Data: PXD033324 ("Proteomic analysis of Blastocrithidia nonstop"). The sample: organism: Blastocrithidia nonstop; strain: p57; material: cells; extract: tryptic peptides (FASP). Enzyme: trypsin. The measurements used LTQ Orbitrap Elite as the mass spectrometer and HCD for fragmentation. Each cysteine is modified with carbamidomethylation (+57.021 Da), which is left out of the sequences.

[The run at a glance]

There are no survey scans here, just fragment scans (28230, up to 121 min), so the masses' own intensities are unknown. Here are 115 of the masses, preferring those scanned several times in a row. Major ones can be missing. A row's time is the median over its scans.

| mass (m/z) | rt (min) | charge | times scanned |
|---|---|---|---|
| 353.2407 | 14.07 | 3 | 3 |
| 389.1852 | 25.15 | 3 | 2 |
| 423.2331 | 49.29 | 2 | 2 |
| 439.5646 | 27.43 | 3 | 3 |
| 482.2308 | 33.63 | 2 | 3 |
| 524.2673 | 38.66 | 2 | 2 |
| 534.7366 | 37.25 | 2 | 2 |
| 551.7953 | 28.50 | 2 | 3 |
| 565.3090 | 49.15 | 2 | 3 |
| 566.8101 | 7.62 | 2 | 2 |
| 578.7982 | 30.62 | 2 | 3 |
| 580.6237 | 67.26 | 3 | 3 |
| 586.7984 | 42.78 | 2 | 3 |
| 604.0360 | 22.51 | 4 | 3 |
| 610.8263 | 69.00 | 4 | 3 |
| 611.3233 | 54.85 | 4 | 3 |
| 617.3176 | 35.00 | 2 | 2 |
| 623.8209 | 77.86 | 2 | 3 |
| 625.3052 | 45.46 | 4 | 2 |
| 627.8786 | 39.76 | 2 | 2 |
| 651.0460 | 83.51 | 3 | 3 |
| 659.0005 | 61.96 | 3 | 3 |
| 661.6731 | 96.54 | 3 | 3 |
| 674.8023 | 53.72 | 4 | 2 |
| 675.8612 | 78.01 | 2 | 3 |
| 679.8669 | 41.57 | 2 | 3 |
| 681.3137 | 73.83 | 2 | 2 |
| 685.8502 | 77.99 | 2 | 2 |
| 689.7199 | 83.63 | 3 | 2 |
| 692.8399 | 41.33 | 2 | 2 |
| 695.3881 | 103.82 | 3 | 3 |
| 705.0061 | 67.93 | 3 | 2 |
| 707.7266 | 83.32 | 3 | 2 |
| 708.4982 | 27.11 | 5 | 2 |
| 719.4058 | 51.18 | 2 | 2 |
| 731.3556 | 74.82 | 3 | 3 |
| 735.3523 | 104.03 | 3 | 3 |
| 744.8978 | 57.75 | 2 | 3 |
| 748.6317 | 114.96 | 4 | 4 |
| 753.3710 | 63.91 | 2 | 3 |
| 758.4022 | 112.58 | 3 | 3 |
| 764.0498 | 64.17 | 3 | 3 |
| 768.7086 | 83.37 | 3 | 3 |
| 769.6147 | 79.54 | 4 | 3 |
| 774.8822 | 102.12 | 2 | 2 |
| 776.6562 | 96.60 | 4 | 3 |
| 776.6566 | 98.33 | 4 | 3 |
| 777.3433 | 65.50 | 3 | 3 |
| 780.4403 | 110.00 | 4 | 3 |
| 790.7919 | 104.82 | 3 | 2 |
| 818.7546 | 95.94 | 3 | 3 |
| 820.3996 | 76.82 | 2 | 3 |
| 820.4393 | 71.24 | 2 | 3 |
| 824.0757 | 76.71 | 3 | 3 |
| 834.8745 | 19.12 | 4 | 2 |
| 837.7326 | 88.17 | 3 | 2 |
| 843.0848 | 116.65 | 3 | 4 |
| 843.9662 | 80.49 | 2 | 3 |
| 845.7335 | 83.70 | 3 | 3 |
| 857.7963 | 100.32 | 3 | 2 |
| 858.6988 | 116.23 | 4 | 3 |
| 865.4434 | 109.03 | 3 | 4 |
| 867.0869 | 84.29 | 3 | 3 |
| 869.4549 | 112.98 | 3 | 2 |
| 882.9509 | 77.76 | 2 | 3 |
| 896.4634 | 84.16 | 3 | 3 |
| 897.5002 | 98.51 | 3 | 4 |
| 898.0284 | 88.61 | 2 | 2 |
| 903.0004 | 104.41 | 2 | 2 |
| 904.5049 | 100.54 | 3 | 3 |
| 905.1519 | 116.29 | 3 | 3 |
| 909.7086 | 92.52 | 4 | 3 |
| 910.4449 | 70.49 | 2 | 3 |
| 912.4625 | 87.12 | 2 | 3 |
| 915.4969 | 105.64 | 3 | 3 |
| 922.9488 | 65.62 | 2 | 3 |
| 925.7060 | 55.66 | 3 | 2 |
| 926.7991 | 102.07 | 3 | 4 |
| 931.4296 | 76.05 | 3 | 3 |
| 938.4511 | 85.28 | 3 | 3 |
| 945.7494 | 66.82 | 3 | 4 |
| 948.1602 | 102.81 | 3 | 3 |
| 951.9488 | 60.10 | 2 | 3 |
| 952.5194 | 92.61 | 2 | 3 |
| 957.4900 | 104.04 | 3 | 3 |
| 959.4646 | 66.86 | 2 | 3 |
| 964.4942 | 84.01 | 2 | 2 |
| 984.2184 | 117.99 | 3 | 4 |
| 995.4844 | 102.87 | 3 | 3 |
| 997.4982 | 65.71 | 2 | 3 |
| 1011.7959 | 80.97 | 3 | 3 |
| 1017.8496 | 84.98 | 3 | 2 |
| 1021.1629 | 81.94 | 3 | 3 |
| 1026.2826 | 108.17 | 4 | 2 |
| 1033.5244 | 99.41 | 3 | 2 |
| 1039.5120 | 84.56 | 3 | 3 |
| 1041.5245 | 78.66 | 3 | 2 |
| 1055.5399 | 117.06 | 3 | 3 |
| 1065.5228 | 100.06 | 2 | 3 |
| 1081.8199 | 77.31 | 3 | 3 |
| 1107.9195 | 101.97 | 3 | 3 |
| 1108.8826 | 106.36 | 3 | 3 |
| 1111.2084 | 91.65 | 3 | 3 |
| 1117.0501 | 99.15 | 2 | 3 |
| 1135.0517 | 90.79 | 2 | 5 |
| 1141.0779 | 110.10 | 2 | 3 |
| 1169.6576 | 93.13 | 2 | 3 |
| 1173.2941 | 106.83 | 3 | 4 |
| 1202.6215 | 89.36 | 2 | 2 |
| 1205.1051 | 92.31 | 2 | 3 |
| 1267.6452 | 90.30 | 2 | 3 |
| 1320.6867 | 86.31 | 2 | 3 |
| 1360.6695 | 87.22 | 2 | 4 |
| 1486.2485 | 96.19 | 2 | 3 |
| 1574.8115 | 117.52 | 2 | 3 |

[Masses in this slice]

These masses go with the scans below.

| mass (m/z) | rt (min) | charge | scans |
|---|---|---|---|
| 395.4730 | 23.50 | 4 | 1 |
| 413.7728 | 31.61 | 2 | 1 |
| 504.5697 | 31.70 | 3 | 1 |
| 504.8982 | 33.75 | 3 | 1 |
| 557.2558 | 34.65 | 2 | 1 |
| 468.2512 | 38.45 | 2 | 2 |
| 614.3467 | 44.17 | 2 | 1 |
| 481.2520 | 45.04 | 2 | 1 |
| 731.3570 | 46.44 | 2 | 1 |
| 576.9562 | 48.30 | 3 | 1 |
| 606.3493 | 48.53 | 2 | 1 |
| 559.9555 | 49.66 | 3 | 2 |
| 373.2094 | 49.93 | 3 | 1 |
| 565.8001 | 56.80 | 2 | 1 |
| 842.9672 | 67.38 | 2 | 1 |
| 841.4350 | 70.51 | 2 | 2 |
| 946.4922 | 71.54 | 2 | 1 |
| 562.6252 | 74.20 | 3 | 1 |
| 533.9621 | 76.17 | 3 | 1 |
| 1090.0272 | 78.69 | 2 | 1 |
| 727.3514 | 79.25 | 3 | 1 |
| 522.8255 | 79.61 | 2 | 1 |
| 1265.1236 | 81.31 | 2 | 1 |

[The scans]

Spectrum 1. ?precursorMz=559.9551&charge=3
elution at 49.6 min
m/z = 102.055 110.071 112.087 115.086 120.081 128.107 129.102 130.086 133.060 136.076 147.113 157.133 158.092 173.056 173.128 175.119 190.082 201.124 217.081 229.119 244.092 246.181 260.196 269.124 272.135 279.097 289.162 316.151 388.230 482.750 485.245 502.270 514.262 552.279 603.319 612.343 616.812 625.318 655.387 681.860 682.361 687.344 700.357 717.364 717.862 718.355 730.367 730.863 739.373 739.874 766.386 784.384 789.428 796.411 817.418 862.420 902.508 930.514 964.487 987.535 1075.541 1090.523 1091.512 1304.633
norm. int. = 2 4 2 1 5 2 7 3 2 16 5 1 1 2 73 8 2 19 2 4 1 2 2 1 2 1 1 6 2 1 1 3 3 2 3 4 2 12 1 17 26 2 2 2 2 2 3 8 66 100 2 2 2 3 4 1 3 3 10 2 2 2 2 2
Proposed sequence: SLDIERPTYTNVNR
Posterior probability: 0.99
Ions assigned: imm. E at 102.06, imm. R-NH3 at 112.09, imm. Y at 136.08, y1-NH3 at 158.09, a2 at 173.13, y1 at 175.12, b2 at 201.12, int. LD at 229.12, y2-NH3 at 272.14, y2 at 289.16, b3 at 316.15, y3 at 388.23, y8(2+) at 482.75, y4-NH3 at 485.25, y4 at 502.27, int. DIER at 514.26, y9-NH3(2+) at 552.28, y5 at 603.32, y10(2+) at 625.32, y11(2+) at 681.86, y11(2+) M+1 at 682.36, y12-H2O(2+) at 730.37, y12-NH3(2+) at 730.86, y12(2+) at 739.37, y12(2+) M+1 at 739.87, y6 at 766.39, y8 at 964.49, b9 at 1075.54

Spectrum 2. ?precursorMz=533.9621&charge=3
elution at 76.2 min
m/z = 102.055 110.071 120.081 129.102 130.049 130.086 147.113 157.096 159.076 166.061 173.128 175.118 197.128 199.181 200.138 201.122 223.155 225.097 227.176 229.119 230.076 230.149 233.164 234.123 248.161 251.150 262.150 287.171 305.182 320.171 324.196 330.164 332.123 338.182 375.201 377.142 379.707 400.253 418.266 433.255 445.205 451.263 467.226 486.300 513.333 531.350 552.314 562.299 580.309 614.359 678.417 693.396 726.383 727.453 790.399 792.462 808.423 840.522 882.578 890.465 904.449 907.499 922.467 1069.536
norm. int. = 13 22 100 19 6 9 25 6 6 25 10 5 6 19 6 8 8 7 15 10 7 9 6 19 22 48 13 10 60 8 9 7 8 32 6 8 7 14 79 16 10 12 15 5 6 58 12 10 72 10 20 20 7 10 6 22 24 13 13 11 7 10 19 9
Proposed sequence: IHSLELDNFLLGTK
Posterior probability: 0.99
Ions assigned: imm. E at 102.06, imm. H at 110.07, imm. F at 120.08, y1-H2O at 129.10, y1-NH3 at 130.09, y1 at 147.11, int. GT at 159.08, int. LL-CO at 199.18, y4-NH3(2+) at 201.12, a2 at 223.16, int. HS at 225.10, int. LL at 227.18, int. LD at 229.12, int. DN at 230.08, y2-H2O at 230.15, y2 at 248.16, b2 at 251.15, y3-H2O at 287.17, y3 at 305.18, b3-H2O at 320.17, int. SLE at 330.16, b3 at 338.18, int. NFL at 375.20, y4-H2O at 400.25, y4 at 418.27, b4-H2O at 433.26, b4 at 451.26, int. HSLE at 467.23, y5-H2O at 513.33, y5 at 531.35, a5 at 552.31, b5-H2O at 562.30, b5 at 580.31, y6 at 678.42, b6 at 693.40, b7-H2O at 790.40, y7 at 792.46, b7 at 808.42, y8-NH3 at 890.47, b8-H2O at 904.45, y8 at 907.50, b8 at 922.47, b9 at 1069.54

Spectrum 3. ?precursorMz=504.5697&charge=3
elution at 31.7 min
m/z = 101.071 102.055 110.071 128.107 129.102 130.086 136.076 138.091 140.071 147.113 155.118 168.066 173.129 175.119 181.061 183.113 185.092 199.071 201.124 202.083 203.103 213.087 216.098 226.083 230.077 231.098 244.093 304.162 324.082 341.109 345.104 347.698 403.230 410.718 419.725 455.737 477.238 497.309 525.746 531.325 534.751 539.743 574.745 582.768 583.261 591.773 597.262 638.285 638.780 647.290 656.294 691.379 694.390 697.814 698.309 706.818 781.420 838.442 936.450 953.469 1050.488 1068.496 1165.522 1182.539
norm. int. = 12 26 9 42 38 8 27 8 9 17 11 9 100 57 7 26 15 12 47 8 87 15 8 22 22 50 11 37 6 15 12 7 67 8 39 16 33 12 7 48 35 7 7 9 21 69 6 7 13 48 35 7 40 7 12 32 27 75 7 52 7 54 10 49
Proposed sequence: VTENDDGSYKVER
Posterior probability: 0.99
Ions assigned: imm. E at 102.06, imm. Y at 136.08, a2 at 173.13, y1 at 175.12, b2-H2O at 183.11, b2 at 201.12, int. ND-CO at 202.08, int. TE-CO at 203.10, int. TE-H2O at 213.09, int. EN-CO at 216.10, int. EN-H2O at 226.08, int. ND at 230.08, int. TE at 231.10, int. EN at 244.09, y2 at 304.16, int. NDD at 345.10, y5(2+) at 347.70, y3 at 403.23, y7-H2O(2+) at 410.72, y7(2+) at 419.73, y8(2+) at 477.24, y9-H2O(2+) at 525.75, y4 at 531.33, y9(2+) at 534.75, y10-H2O(2+) at 582.77, y10-NH3(2+) at 583.26, y10(2+) at 591.77, y11-H2O(2+) at 647.29, y11(2+) at 656.29, y5 at 694.39, y12-H2O(2+) at 697.81, y12-NH3(2+) at 698.31, y12(2+) at 706.82, y6 at 781.42, y7 at 838.44, y8-NH3 at 936.45, y8 at 953.47, y9-H2O at 1050.49, y9 at 1068.50, y10-NH3 at 1165.52, y10 at 1182.54

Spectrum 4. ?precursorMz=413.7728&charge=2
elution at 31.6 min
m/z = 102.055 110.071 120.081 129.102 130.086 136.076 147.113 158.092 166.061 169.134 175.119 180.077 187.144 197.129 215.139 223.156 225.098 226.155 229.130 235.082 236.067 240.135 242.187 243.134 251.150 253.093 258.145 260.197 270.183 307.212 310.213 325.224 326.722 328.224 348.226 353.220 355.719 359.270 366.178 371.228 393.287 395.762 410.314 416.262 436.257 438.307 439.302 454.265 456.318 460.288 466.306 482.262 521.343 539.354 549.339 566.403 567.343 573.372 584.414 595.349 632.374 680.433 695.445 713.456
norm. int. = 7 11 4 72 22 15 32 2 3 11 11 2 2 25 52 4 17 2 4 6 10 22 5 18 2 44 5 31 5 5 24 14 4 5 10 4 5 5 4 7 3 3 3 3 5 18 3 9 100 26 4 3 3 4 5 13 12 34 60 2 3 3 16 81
Proposed sequence: IEKPVLK
Posterior probability: 0.99
Ions assigned: imm. E at 102.06, y1-H2O at 129.10, y1-NH3 at 130.09, y1 at 147.11, int. PV-CO at 169.13, int. PV at 197.13, a2 at 215.14, int. KP at 226.16, int. EK-H2O at 240.14, y2-H2O at 242.19, b2 at 243.13, int. EK at 258.15, y2 at 260.20, int. PVL at 310.21, int. KPV at 325.22, y6-H2O(2+) at 348.23, b3-H2O at 353.22, y3 at 359.27, b3 at 371.23, y4-H2O at 438.31, int. EKPV at 454.27, y4 at 456.32, b5-H2O at 549.34, y5 at 584.41, b6 at 680.43, y6-H2O at 695.45, y6 at 713.46

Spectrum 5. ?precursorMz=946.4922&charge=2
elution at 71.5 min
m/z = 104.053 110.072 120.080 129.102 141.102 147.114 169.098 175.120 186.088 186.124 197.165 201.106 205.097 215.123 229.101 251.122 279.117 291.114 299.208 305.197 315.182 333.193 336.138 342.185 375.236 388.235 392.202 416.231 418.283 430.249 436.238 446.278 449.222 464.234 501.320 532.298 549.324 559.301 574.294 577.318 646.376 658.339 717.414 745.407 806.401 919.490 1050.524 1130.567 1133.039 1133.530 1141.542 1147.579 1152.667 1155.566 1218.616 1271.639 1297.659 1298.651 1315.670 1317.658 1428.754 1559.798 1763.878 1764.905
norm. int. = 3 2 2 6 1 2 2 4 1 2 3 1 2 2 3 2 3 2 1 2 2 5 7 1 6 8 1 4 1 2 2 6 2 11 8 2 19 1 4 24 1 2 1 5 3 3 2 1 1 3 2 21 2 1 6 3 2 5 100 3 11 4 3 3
Proposed sequence: KGFMLPAPMLTNTDVTR
Posterior probability: 0.99
Ions assigned: imm. M at 104.05, imm. F at 120.08, b2-NH3 at 169.10, y1 at 175.12, b2 at 186.12, int. PM-CO at 201.11, int. GF at 205.10, int. PM at 229.10, int. FM-CO at 251.12, int. FM at 279.12, a3 at 305.20, b3-H2O at 315.18, b3 at 333.19, int. GFM at 336.14, int. MLP at 342.19, y3 at 375.24, int. FML at 392.20, a4 at 436.24, int. GFML at 449.22, b4 at 464.23, a5 at 549.32, y10(2+) at 574.29, b5 at 577.32, y12(2+) at 658.34, a7 at 717.41, b7 at 745.41, y7 at 806.40, y8 at 919.49, y9 at 1050.52, y10 at 1147.58, y11 at 1218.62, y12-H2O at 1297.66, y12-NH3 at 1298.65, y12 at 1315.67, y13 at 1428.75, y14 at 1559.80, y16 at 1763.88

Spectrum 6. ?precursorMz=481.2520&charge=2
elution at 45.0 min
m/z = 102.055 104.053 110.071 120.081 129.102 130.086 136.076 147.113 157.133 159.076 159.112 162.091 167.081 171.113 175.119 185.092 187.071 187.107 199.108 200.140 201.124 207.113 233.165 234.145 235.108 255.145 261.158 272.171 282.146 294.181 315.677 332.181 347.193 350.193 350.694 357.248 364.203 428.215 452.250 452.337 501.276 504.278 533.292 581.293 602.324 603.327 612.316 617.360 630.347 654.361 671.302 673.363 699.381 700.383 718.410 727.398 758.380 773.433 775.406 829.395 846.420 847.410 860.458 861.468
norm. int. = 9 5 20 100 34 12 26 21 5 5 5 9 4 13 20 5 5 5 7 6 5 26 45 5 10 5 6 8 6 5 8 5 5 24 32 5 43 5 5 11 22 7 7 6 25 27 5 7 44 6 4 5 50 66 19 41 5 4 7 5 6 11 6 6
Proposed sequence: unidentified

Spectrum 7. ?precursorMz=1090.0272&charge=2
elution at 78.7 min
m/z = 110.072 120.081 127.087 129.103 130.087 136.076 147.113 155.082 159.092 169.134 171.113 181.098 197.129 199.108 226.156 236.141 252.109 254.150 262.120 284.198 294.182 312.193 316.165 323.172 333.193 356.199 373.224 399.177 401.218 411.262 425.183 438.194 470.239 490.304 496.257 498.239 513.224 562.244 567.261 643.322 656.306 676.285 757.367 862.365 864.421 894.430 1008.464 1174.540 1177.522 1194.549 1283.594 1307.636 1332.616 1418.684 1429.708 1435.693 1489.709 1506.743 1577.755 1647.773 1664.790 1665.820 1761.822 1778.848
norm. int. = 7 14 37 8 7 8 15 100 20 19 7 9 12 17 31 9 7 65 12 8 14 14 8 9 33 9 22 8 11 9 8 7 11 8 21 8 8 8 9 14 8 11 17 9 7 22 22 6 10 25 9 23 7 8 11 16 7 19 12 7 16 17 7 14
Proposed sequence: GPVFNSAAQLWNHNFYWK
Posterior probability: 0.99
Ions assigned: imm. H at 110.07, imm. F at 120.08, a2 at 127.09, y1-H2O at 129.10, y1-NH3 at 130.09, imm. Y at 136.08, y1 at 147.11, b2 at 155.08, imm. W at 159.09, int. PV-CO at 169.13, int. PV at 197.13, a3 at 226.16, b3-H2O at 236.14, int. NH at 252.11, b3 at 254.15, int. FN at 262.12, y2-NH3 at 316.17, y2 at 333.19, a4 at 373.22, int. HNF at 399.18, b4 at 401.22, int. NFY at 425.18, y3 at 496.26, b5-NH3 at 498.24, int. NHNF at 513.22, int. HNFY at 562.24, y4 at 643.32, b7-NH3 at 656.31, y5 at 757.37, y6 at 894.43, y7 at 1008.46, y8-NH3 at 1177.52, y8 at 1194.55, y9 at 1307.64, y10-NH3 at 1418.68, y10 at 1435.69, y11-NH3 at 1489.71, y11 at 1506.74, y12 at 1577.76, y13-NH3 at 1647.77, y13 at 1664.79, y14-NH3 at 1761.82, y14 at 1778.85

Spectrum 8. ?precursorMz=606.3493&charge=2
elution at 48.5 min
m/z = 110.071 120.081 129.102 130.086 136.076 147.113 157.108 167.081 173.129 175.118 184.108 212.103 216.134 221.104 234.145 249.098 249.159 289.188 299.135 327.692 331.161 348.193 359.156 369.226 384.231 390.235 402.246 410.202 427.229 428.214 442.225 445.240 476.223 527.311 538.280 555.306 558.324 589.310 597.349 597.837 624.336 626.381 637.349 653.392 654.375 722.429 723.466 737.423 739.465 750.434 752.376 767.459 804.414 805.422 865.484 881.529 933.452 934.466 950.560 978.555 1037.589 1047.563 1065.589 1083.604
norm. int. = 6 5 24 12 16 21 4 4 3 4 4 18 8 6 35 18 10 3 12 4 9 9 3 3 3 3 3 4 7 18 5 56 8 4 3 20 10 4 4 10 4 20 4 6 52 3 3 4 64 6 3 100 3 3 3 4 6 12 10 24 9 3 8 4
Proposed sequence: RGPMLVLPNSK
Posterior probability: 0.99
Ions assigned: y1-H2O at 129.10, y1-NH3 at 130.09, y1 at 147.11, int. PN-CO at 184.11, int. PN at 212.10, y2-H2O at 216.13, y2 at 234.15, int. PNS at 299.14, b6(2+) at 327.69, y3-NH3 at 331.16, b7(2+) at 384.23, y4-H2O at 427.23, y4-NH3 at 428.21, b4 at 442.23, y4 at 445.24, a5 at 527.31, b5-NH3 at 538.28, b5 at 555.31, y5 at 558.32, precursor-H2O(2+) at 597.35, precursor-NH3(2+) at 597.84, a6 at 626.38, b6-NH3 at 637.35, b6 at 654.38, a7 at 739.47, b7-NH3 at 750.43, b7 at 767.46, a9 at 950.56, b9 at 978.56, y10-H2O at 1037.59, b10 at 1065.59

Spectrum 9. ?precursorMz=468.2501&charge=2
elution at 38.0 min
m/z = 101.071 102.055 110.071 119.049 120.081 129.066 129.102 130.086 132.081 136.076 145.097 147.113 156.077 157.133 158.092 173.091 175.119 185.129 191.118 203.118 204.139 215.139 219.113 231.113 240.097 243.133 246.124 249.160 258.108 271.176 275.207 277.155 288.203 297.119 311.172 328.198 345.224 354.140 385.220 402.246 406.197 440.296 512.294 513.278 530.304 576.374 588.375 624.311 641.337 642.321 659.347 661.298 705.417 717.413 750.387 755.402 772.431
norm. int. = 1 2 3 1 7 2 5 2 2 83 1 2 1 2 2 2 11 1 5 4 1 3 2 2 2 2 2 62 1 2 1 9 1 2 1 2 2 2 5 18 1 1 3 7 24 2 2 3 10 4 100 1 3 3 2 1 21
Proposed sequence: YIEQGGLR
Posterior probability: 0.99
Ions assigned: imm. Q at 101.07, imm. E at 102.06, imm. Y at 136.08, y1-NH3 at 158.09, y1 at 175.12, int. IE-CO at 215.14, int. EQ-H2O at 240.10, int. IE at 243.13, a2 at 249.16, int. EQ at 258.11, y2-NH3 at 271.18, b2 at 277.16, y2 at 288.20, y3-NH3 at 328.20, y3 at 345.22, y4-NH3 at 385.22, y4 at 402.25, b3 at 406.20, y5-NH3 at 513.28, y5 at 530.30, y6-H2O at 641.34, y6-NH3 at 642.32, y6 at 659.35, y7-NH3 at 755.40, y7 at 772.43

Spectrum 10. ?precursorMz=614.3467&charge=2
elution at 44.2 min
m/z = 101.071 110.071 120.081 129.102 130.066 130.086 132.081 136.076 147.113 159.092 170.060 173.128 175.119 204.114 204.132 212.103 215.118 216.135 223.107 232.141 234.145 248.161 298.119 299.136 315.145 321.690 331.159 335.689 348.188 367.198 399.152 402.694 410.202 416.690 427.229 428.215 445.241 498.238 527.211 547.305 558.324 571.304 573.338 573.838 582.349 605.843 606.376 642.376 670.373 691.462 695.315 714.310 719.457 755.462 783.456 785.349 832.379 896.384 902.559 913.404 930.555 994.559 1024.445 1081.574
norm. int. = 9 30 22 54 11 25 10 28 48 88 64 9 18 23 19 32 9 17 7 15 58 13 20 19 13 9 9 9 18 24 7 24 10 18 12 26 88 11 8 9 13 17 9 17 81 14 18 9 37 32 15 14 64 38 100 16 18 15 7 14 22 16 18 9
Compared with scan 8, this peptide measures about 15.99 Da heavier. Recurring here: scan 8's y1, y2, y4 and y5. Shifted by that mass, divided by the ion's charge: scan 8's b5 to 571.30, b6 to 670.37, b6(2+) to 335.69, b7 to 783.46, b9 to 994.56.
Proposed sequence: RGPM(+15.99)LVLPNSK
Posterior probability: 0.99
Ions assigned: y1-H2O at 129.10, y1-NH3 at 130.09, y1 at 147.11, y2-H2O at 216.14, y2 at 234.15, int. PNS at 299.14, y3-NH3 at 331.16, b6(2+) at 335.69, y3 at 348.19, y4-H2O at 427.23, y4-NH3 at 428.22, y4 at 445.24, y5 at 558.32, b5 at 571.30, precursor-CH4SO(2+) at 582.35, b6-CH4SO at 606.38, a6 at 642.38, b6 at 670.37, b7-CH4SO at 719.46, a7 at 755.46, b7 at 783.46, b9-CH4SO at 930.56, b9 at 994.56, b10 at 1081.57

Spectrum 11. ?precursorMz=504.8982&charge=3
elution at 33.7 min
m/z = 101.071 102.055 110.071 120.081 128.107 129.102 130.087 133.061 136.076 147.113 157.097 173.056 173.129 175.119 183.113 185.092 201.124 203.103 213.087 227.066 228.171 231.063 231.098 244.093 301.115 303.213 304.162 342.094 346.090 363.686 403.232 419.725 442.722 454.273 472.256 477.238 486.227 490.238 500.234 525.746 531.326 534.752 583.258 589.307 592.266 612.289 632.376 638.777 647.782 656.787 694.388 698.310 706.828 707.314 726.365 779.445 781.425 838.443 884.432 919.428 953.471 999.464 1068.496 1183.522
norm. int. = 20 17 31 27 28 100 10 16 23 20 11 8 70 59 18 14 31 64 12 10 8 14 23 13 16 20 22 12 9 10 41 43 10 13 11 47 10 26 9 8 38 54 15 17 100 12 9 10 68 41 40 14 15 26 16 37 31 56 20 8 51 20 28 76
Against scan 3, the neutral mass is about 0.99 Da heavier. Recurring here: scan 3's y5, y6, y7, y7(2+), y8, y8(2+), y9 and y9(2+). Shifted by that mass, divided by the ion's charge: that scan's y10 to 1183.52, y10(2+) to 592.27, y11(2+) to 656.79, y12(2+) to 707.31.
Proposed sequence: VTEN(+0.98)DDGSYKVER
Posterior probability: 0.99
Ions assigned: imm. E at 102.06, imm. Y at 136.08, int. DG at 173.06, a2 at 173.13, y1 at 175.12, b2-H2O at 183.11, b2 at 201.12, int. TE-CO at 203.10, int. TE-H2O at 213.09, int. KV at 228.17, int. N(+0.98)D at 231.06, int. TE at 231.10, y2 at 304.16, int. N(+0.98)DD at 346.09, y3 at 403.23, y7(2+) at 419.73, y8(2+) at 477.24, y9-H2O(2+) at 525.75, y4 at 531.33, y9(2+) at 534.75, y10-H2O(2+) at 583.26, y10(2+) at 592.27, y11-H2O(2+) at 647.78, y11(2+) at 656.79, y5 at 694.39, y12-H2O(2+) at 698.31, y12(2+) at 707.31, y6 at 781.43, y7 at 838.44, y8 at 953.47, y9 at 1068.50, y10 at 1183.52

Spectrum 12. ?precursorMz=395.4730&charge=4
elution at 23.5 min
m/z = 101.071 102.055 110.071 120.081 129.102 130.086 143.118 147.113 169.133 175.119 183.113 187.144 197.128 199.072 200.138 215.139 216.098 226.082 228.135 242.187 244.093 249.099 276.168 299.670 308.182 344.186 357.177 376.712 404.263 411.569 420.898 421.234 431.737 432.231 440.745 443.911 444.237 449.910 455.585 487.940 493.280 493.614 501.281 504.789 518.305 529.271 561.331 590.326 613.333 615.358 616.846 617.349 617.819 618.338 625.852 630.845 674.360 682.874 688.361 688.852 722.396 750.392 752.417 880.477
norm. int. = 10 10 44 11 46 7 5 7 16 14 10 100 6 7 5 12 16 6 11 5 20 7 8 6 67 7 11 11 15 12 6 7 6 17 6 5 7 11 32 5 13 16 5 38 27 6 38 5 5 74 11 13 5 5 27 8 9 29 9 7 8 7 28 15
Proposed sequence: TLNELKQHPNKTR
Posterior probability: 0.99
Ions assigned: imm. Q at 101.07, imm. E at 102.06, imm. H at 110.07, y1 at 175.12, a2 at 187.14, b2-H2O at 197.13, int. LN-CO at 200.14, b2 at 215.14, int. NE-CO at 216.10, int. NE-H2O at 226.08, int. LN at 228.14, int. LK at 242.19, int. NE at 244.09, y2 at 276.17, y5-NH3(2+) at 299.67, y5(2+) at 308.18, int. LNE at 357.18, y6(2+) at 376.71, y3 at 404.26, y7-H2O(2+) at 431.74, y7-NH3(2+) at 432.23, y7(2+) at 440.75, y11(3+) at 455.59, y12(3+) at 493.28, y12(3+) M+1 at 493.61, y4-NH3 at 501.28, y8(2+) at 504.79, y4 at 518.31, y9(2+) at 561.33, y5 at 615.36, y10-H2O(2+) at 616.85, y10-H2O(2+) M+1 at 617.35, y10(2+) at 625.85, y11-NH3(2+) at 674.36, y11(2+) at 682.87, y6 at 752.42, y7 at 880.48

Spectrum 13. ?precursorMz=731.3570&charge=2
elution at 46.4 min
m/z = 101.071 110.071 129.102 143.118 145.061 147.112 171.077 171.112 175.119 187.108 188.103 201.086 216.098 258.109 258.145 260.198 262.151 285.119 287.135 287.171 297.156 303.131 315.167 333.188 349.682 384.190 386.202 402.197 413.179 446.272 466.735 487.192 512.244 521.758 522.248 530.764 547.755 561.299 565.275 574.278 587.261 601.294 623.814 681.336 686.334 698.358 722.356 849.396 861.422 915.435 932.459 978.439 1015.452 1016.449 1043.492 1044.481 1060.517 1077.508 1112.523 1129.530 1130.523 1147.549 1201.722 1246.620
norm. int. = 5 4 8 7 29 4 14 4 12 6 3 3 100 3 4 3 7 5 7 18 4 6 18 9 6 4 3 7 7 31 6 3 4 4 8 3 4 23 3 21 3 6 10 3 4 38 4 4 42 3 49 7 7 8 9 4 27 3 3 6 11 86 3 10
Proposed sequence: SGAVSQAYHDLASR
Posterior probability: 0.99
Ions assigned: imm. Q at 101.07, imm. H at 110.07, int. AV-CO at 143.12, b2 at 145.06, int. AV at 171.11, y1 at 175.12, int. VS at 187.11, a3 at 188.10, b3 at 216.10, int. AVS at 258.15, y2 at 262.15, int. SQA at 287.14, a4 at 287.17, b4-H2O at 297.16, b4 at 315.17, y3 at 333.19, b5-H2O at 384.19, int. AVSQ at 386.20, b5 at 402.20, y4 at 446.27, y8(2+) at 466.74, int. AYHD at 487.19, b6-H2O at 512.24, y9-H2O(2+) at 521.76, y9-NH3(2+) at 522.25, y9(2+) at 530.76, y5 at 561.30, y10(2+) at 574.28, b7 at 601.29, y11(2+) at 623.81, y6-NH3 at 681.34, y6 at 698.36, precursor-H2O(2+) at 722.36, y7 at 861.42, y8-NH3 at 915.44, y8 at 932.46, b10 at 1016.45, y9-NH3 at 1043.49, y9 at 1060.52, b11 at 1129.53, y10-NH3 at 1130.52, y10 at 1147.55, y11 at 1246.62

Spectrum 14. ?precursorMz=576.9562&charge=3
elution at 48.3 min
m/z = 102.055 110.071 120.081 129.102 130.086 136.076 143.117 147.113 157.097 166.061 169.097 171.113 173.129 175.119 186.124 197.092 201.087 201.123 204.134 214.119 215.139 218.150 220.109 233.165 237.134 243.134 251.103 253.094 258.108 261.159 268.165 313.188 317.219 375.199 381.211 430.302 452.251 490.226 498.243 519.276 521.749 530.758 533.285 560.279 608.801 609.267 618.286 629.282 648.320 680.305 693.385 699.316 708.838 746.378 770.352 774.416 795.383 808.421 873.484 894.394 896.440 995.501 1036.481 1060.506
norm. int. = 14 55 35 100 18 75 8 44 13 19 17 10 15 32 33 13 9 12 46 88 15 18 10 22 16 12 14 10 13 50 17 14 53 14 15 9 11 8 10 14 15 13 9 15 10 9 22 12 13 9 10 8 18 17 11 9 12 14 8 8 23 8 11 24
Proposed sequence: VNVAEGVDHDAAVAYAK
Posterior probability: 0.99
Ions assigned: imm. E at 102.06, imm. H at 110.07, y1-H2O at 129.10, y1-NH3 at 130.09, imm. Y at 136.08, y1 at 147.11, a2 at 186.12, b2-NH3 at 197.09, y2-NH3 at 201.12, b2 at 214.12, y2 at 218.15, int. AEG at 258.11, b3 at 313.19, y3 at 381.21, y4 at 452.25, y10-H2O(2+) at 521.75, y10(2+) at 530.76, y12(2+) at 608.80, y7 at 693.39, y14(2+) at 708.84, y8 at 808.42, b10 at 1036.48, y10 at 1060.51

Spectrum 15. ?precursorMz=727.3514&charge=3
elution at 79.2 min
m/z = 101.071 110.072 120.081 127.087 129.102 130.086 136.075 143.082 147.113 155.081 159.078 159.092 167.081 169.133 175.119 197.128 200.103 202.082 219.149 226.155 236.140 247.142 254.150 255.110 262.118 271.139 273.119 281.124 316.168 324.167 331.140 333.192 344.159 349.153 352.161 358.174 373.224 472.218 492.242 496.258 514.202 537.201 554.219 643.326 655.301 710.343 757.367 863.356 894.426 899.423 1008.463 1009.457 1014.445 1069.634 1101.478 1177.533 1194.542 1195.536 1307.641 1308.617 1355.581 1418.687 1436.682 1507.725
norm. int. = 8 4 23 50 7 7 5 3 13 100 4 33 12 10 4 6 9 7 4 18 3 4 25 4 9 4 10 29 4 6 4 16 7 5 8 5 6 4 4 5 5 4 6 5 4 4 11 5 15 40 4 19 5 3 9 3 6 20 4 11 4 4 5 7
Compared with scan 7, the neutral mass is about 0.99 Da heavier. Recurring here: scan 7's b2, b3, y1, y2, y3, y4, y5 and y6. Shifted by that mass: that scan's y7 to 1009.46, y8 to 1195.54, y9 to 1308.62, y10 to 1436.68, y11 to 1507.73.
Proposed sequence: GPVFNSAAQLWN(+0.98)HNFYWK
Posterior probability: 0.95
Ions assigned: imm. Q at 101.07, imm. H at 110.07, imm. F at 120.08, a2 at 127.09, y1-H2O at 129.10, y1-NH3 at 130.09, imm. Y at 136.08, int. AA at 143.08, y1 at 147.11, b2 at 155.08, int. SA at 159.08, imm. W at 159.09, int. PV-CO at 169.13, int. PV at 197.13, int. AQ at 200.10, int. NS at 202.08, int. VF-CO at 219.15, a3 at 226.16, b3-H2O at 236.14, int. VF at 247.14, b3 at 254.15, int. NSA-H2O at 255.11, int. FN at 262.12, int. AAQ at 271.14, int. NSA at 273.12, y2-NH3 at 316.17, int. FNS-H2O at 331.14, y2 at 333.19, int. NSAA at 344.16, int. FNS at 349.15, int. SAAQ at 358.17, y3 at 496.26, int. N(+0.98)HNF at 514.20, y4 at 643.33, y5 at 757.37, y6 at 894.43, b17-H2O(2+) at 1008.46, y7 at 1009.46, y8 at 1195.54, y9 at 1308.62, y10 at 1436.68, y11 at 1507.73

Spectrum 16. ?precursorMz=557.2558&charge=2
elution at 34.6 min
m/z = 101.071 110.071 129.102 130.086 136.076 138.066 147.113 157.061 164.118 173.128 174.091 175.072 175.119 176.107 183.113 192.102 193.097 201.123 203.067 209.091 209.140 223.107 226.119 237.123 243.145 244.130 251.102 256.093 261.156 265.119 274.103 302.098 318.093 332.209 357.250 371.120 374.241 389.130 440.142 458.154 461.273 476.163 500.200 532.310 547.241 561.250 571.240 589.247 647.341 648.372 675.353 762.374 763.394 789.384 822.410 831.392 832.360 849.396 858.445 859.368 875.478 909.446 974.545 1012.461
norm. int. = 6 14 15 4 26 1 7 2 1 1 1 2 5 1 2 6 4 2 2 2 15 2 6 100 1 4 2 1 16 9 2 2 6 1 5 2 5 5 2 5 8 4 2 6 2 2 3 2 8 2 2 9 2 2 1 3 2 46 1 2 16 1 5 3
Proposed sequence: TYSDDASLNK
Posterior probability: 0.99
Ions assigned: y1-H2O at 129.10, y1-NH3 at 130.09, imm. Y at 136.08, y1 at 147.11, int. SL-CO at 173.13, int. SD-CO at 175.07, int. SL-H2O at 183.11, int. SL at 201.12, int. SD at 203.07, int. YS-CO at 223.11, a2 at 237.12, y2-H2O at 243.15, y2-NH3 at 244.13, int. YS at 251.10, int. DAS-H2O at 256.09, y2 at 261.16, b2 at 265.12, int. DAS at 274.10, int. DDA at 302.10, int. SDD at 318.09, y3 at 374.24, int. SDDA at 389.13, y4 at 461.27, y5 at 532.31, y6 at 647.34, y8-H2O at 831.39, y8 at 849.40, y9 at 1012.46

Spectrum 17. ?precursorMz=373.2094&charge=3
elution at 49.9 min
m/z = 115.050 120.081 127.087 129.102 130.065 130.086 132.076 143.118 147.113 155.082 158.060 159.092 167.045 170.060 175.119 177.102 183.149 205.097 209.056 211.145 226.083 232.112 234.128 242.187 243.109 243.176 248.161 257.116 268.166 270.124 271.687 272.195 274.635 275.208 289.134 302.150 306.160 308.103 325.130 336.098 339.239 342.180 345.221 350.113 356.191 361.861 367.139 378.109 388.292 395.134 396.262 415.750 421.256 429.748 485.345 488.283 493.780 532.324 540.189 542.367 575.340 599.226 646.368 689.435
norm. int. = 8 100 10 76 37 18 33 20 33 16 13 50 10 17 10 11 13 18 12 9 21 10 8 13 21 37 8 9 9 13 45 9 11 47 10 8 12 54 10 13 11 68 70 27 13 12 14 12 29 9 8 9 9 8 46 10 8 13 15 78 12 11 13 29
Proposed sequence: NQWFGPLKK
Posterior probability: 0.99
Ions assigned: imm. F at 120.08, int. GP-CO at 127.09, y1-H2O at 129.10, y1-NH3 at 130.09, y1 at 147.11, int. GP at 155.08, imm. W at 159.09, int. FG-CO at 177.10, int. PL-CO at 183.15, int. FG at 205.10, int. PL at 211.15, b2-NH3 at 226.08, int. LK at 242.19, b2 at 243.11, y4(2+) at 243.18, int. GPL at 268.17, y5(2+) at 271.69, y2 at 275.21, int. FGP at 302.15, int. PLK at 339.24, y6(2+) at 345.22, y3 at 388.29, int. GPLK at 396.26, y7-NH3(2+) at 429.75, y4 at 485.35, y8-NH3(2+) at 493.78, y5 at 542.37, y6 at 689.44

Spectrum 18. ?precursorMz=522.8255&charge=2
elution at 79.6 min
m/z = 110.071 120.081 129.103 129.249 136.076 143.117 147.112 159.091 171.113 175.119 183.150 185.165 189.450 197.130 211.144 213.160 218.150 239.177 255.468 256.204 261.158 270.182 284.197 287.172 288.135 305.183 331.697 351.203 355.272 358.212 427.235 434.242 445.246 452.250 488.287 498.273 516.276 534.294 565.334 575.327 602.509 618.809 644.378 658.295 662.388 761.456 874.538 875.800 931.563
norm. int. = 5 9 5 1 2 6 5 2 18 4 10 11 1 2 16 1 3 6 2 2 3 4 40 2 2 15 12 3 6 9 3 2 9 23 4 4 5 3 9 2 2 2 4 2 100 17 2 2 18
Proposed sequence: LGLVPLFSAK
Posterior probability: 0.99
Ions assigned: imm. F at 120.08, y1-H2O at 129.10, a2 at 143.12, y1 at 147.11, b2 at 171.11, int. PL-CO at 183.15, int. LV-CO at 185.17, int. VP at 197.13, int. PL at 211.14, int. LV at 213.16, y2 at 218.15, a3 at 256.20, int. LF at 261.16, int. GLV at 270.18, b3 at 284.20, y3-H2O at 287.17, y3 at 305.18, y6(2+) at 331.70, int. PLF at 358.21, y4-H2O at 434.24, int. PLFS at 445.25, y4 at 452.25, y5 at 565.33, y6-H2O at 644.38, y6 at 662.39, y7 at 761.46, y8 at 874.54, y9 at 931.56

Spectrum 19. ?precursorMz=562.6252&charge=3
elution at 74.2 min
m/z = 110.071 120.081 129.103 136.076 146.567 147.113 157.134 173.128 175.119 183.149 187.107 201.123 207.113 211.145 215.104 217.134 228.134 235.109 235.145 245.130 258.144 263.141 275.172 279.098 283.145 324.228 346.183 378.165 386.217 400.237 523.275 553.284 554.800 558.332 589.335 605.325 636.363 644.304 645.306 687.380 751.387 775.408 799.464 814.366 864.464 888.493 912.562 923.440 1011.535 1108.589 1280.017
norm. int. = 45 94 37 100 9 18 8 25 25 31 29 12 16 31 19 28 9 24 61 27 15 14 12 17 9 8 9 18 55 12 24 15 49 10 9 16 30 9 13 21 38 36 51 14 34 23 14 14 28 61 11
Proposed sequence: VYDVTPFLDLHPGGR
Posterior probability: 0.99
Ions assigned: imm. H at 110.07, imm. F at 120.08, imm. Y at 136.08, int. VT-CO at 173.13, y1 at 175.12, int. DV-CO at 187.11, int. VT at 201.12, int. DV at 215.10, a2 at 235.15, b2-H2O at 245.13, b2 at 263.14, int. YD at 279.10, b3 at 378.17, y4 at 386.22, y5 at 523.28, y10(2+) at 554.80, y11(2+) at 605.33, y6 at 636.36, y7 at 751.39, y8 at 864.46, y9 at 1011.54, y10 at 1108.59

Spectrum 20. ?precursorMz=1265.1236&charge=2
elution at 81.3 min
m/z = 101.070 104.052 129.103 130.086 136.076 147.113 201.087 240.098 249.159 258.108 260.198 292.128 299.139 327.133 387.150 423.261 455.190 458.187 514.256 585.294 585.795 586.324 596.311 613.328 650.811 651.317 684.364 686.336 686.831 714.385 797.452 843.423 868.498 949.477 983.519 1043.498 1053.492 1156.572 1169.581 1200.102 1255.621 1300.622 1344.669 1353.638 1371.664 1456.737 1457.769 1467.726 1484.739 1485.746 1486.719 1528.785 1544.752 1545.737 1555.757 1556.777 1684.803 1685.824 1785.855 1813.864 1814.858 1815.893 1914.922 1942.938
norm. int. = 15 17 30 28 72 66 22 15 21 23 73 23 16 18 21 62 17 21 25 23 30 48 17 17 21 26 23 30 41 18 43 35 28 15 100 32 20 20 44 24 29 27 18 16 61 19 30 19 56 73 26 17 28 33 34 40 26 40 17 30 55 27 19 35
Proposed sequence: EIRN(+0.98)VAIADGEMAIAEEQYYIK via the M+2 peak
Posterior probability: 0.90
Ions assigned: imm. Q at 101.07, imm. M at 104.05, y1-H2O at 129.10, y1-NH3 at 130.09, imm. Y at 136.08, y1 at 147.11, int. AE at 201.09, int. EQ-H2O at 240.10, int. EQ at 258.11, y2 at 260.20, int. QY at 292.13, int. YY-CO at 299.14, int. YY at 327.13, int. EEQ at 387.15, y3 at 423.26, int. QYY at 455.19, int. AEEQ at 458.19, b4 at 514.26, b11(2+) at 585.29, b11(2+) M+1 at 585.80, y4 at 586.32, b5-NH3 at 596.31, b5 at 613.33, b12(2+) at 650.81, b12(2+) M+1 at 651.32, b6 at 684.36, b13(2+) at 686.34, y5 at 714.39, b7 at 797.45, y6 at 843.42, b8 at 868.50, b9 at 983.52, y8 at 1043.50, y9 at 1156.57, b11 at 1169.58, precursor-NH3(2+) at 1255.62, b12 at 1300.62, b13-H2O at 1353.64, b13 at 1371.66, b14-NH3 at 1467.73, b14 at 1484.74, b14 M+1 at 1485.75, y13 at 1544.75, b15 at 1555.76, b16 at 1684.80, b17 at 1813.86, b17 M+1 at 1814.86, y17 at 1914.92

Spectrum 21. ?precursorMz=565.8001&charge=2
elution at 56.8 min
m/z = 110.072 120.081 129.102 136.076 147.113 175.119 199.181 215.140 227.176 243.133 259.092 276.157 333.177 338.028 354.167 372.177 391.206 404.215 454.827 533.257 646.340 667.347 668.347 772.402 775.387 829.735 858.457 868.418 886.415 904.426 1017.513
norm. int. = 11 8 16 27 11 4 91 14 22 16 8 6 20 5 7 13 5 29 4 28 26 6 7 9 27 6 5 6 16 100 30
Proposed sequence: LLEELEAGEK
Posterior probability: 0.99
Ions assigned: y1-H2O at 129.10, y1 at 147.11, a2 at 199.18, int. LE-CO at 215.14, b2 at 227.18, int. LE at 243.13, int. EE at 259.09, y2 at 276.16, y3 at 333.18, int. LEE-H2O at 354.17, int. LEE at 372.18, y4 at 404.22, y5 at 533.26, y6 at 646.34, y7 at 775.39, y8-H2O at 886.42, y8 at 904.43, y9 at 1017.51

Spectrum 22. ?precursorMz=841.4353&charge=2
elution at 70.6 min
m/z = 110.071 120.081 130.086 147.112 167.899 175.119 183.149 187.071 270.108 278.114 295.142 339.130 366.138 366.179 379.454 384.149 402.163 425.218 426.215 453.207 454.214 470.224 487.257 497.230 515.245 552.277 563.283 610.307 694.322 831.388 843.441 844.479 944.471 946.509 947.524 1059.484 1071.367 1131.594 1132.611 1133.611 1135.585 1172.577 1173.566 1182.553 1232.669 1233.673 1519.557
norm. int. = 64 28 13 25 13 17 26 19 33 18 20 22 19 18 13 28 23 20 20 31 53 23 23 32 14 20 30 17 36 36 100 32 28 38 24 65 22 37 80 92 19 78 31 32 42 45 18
Proposed sequence: unidentified

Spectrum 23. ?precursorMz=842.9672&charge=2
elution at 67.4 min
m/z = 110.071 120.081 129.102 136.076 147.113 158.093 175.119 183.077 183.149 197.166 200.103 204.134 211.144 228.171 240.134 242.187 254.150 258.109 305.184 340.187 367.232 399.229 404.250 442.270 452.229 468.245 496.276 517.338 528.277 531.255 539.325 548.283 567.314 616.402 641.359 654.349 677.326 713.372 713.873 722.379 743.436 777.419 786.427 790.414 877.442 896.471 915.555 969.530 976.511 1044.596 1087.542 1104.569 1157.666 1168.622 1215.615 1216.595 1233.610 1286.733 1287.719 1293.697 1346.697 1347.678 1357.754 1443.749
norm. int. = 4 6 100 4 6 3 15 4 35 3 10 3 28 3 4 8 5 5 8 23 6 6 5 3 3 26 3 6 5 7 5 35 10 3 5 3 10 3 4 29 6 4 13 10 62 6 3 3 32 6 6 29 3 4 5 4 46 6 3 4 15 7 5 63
Proposed sequence: LKPLEQVSLEPFER
Posterior probability: 0.99
Ions assigned: imm. F at 120.08, y1-NH3 at 158.09, y1 at 175.12, int. PL-CO at 183.15, int. PL at 211.14, b2 at 242.19, int. EQ at 258.11, int. PLE at 340.19, int. PLEQ at 468.25, y4-NH3 at 531.26, y4 at 548.28, int. PLEQV at 567.31, int. PLEQVS at 654.35, y5 at 677.33, y12-H2O(2+) at 713.37, y12-H2O(2+) M+1 at 713.87, y12(2+) at 722.38, y13-H2O(2+) at 777.42, y13(2+) at 786.43, y6 at 790.41, y7 at 877.44, y8 at 976.51, y9-NH3 at 1087.54, y9 at 1104.57, y10-NH3 at 1216.60, y10 at 1233.61, y11 at 1346.70, y12 at 1443.75

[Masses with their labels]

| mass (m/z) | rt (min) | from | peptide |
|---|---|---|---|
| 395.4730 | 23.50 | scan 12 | TLNELKQHPNKTR |
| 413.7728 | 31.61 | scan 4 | IEKPVLK |
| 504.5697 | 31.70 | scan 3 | VTENDDGSYKVER |
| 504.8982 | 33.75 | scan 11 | VTEN(+0.98)DDGSYKVER |
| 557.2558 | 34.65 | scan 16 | TYSDDASLNK |
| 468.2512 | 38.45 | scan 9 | YIEQGGLR |
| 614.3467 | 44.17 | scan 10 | RGPM(+15.99)LVLPNSK |
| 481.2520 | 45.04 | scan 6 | unknown |
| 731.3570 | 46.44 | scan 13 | SGAVSQAYHDLASR |
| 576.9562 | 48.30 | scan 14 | VNVAEGVDHDAAVAYAK |
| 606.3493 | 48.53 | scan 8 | RGPMLVLPNSK |
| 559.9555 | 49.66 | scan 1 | SLDIERPTYTNVNR |
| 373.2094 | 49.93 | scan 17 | NQWFGPLKK |
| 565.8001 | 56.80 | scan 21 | LLEELEAGEK |
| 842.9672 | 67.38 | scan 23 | LKPLEQVSLEPFER |
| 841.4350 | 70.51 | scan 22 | unknown |
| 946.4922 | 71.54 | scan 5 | KGFMLPAPMLTNTDVTR |
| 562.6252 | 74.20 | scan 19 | VYDVTPFLDLHPGGR |
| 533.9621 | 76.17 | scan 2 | IHSLELDNFLLGTK |
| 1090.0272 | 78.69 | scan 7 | GPVFNSAAQLWNHNFYWK |
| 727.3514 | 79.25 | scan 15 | GPVFNSAAQLWN(+0.98)HNFYWK |
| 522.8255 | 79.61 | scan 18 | LGLVPLFSAK |
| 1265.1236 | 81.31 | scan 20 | EIRN(+0.98)VAIADGEMAIAEEQYYIK via the M+2 peak |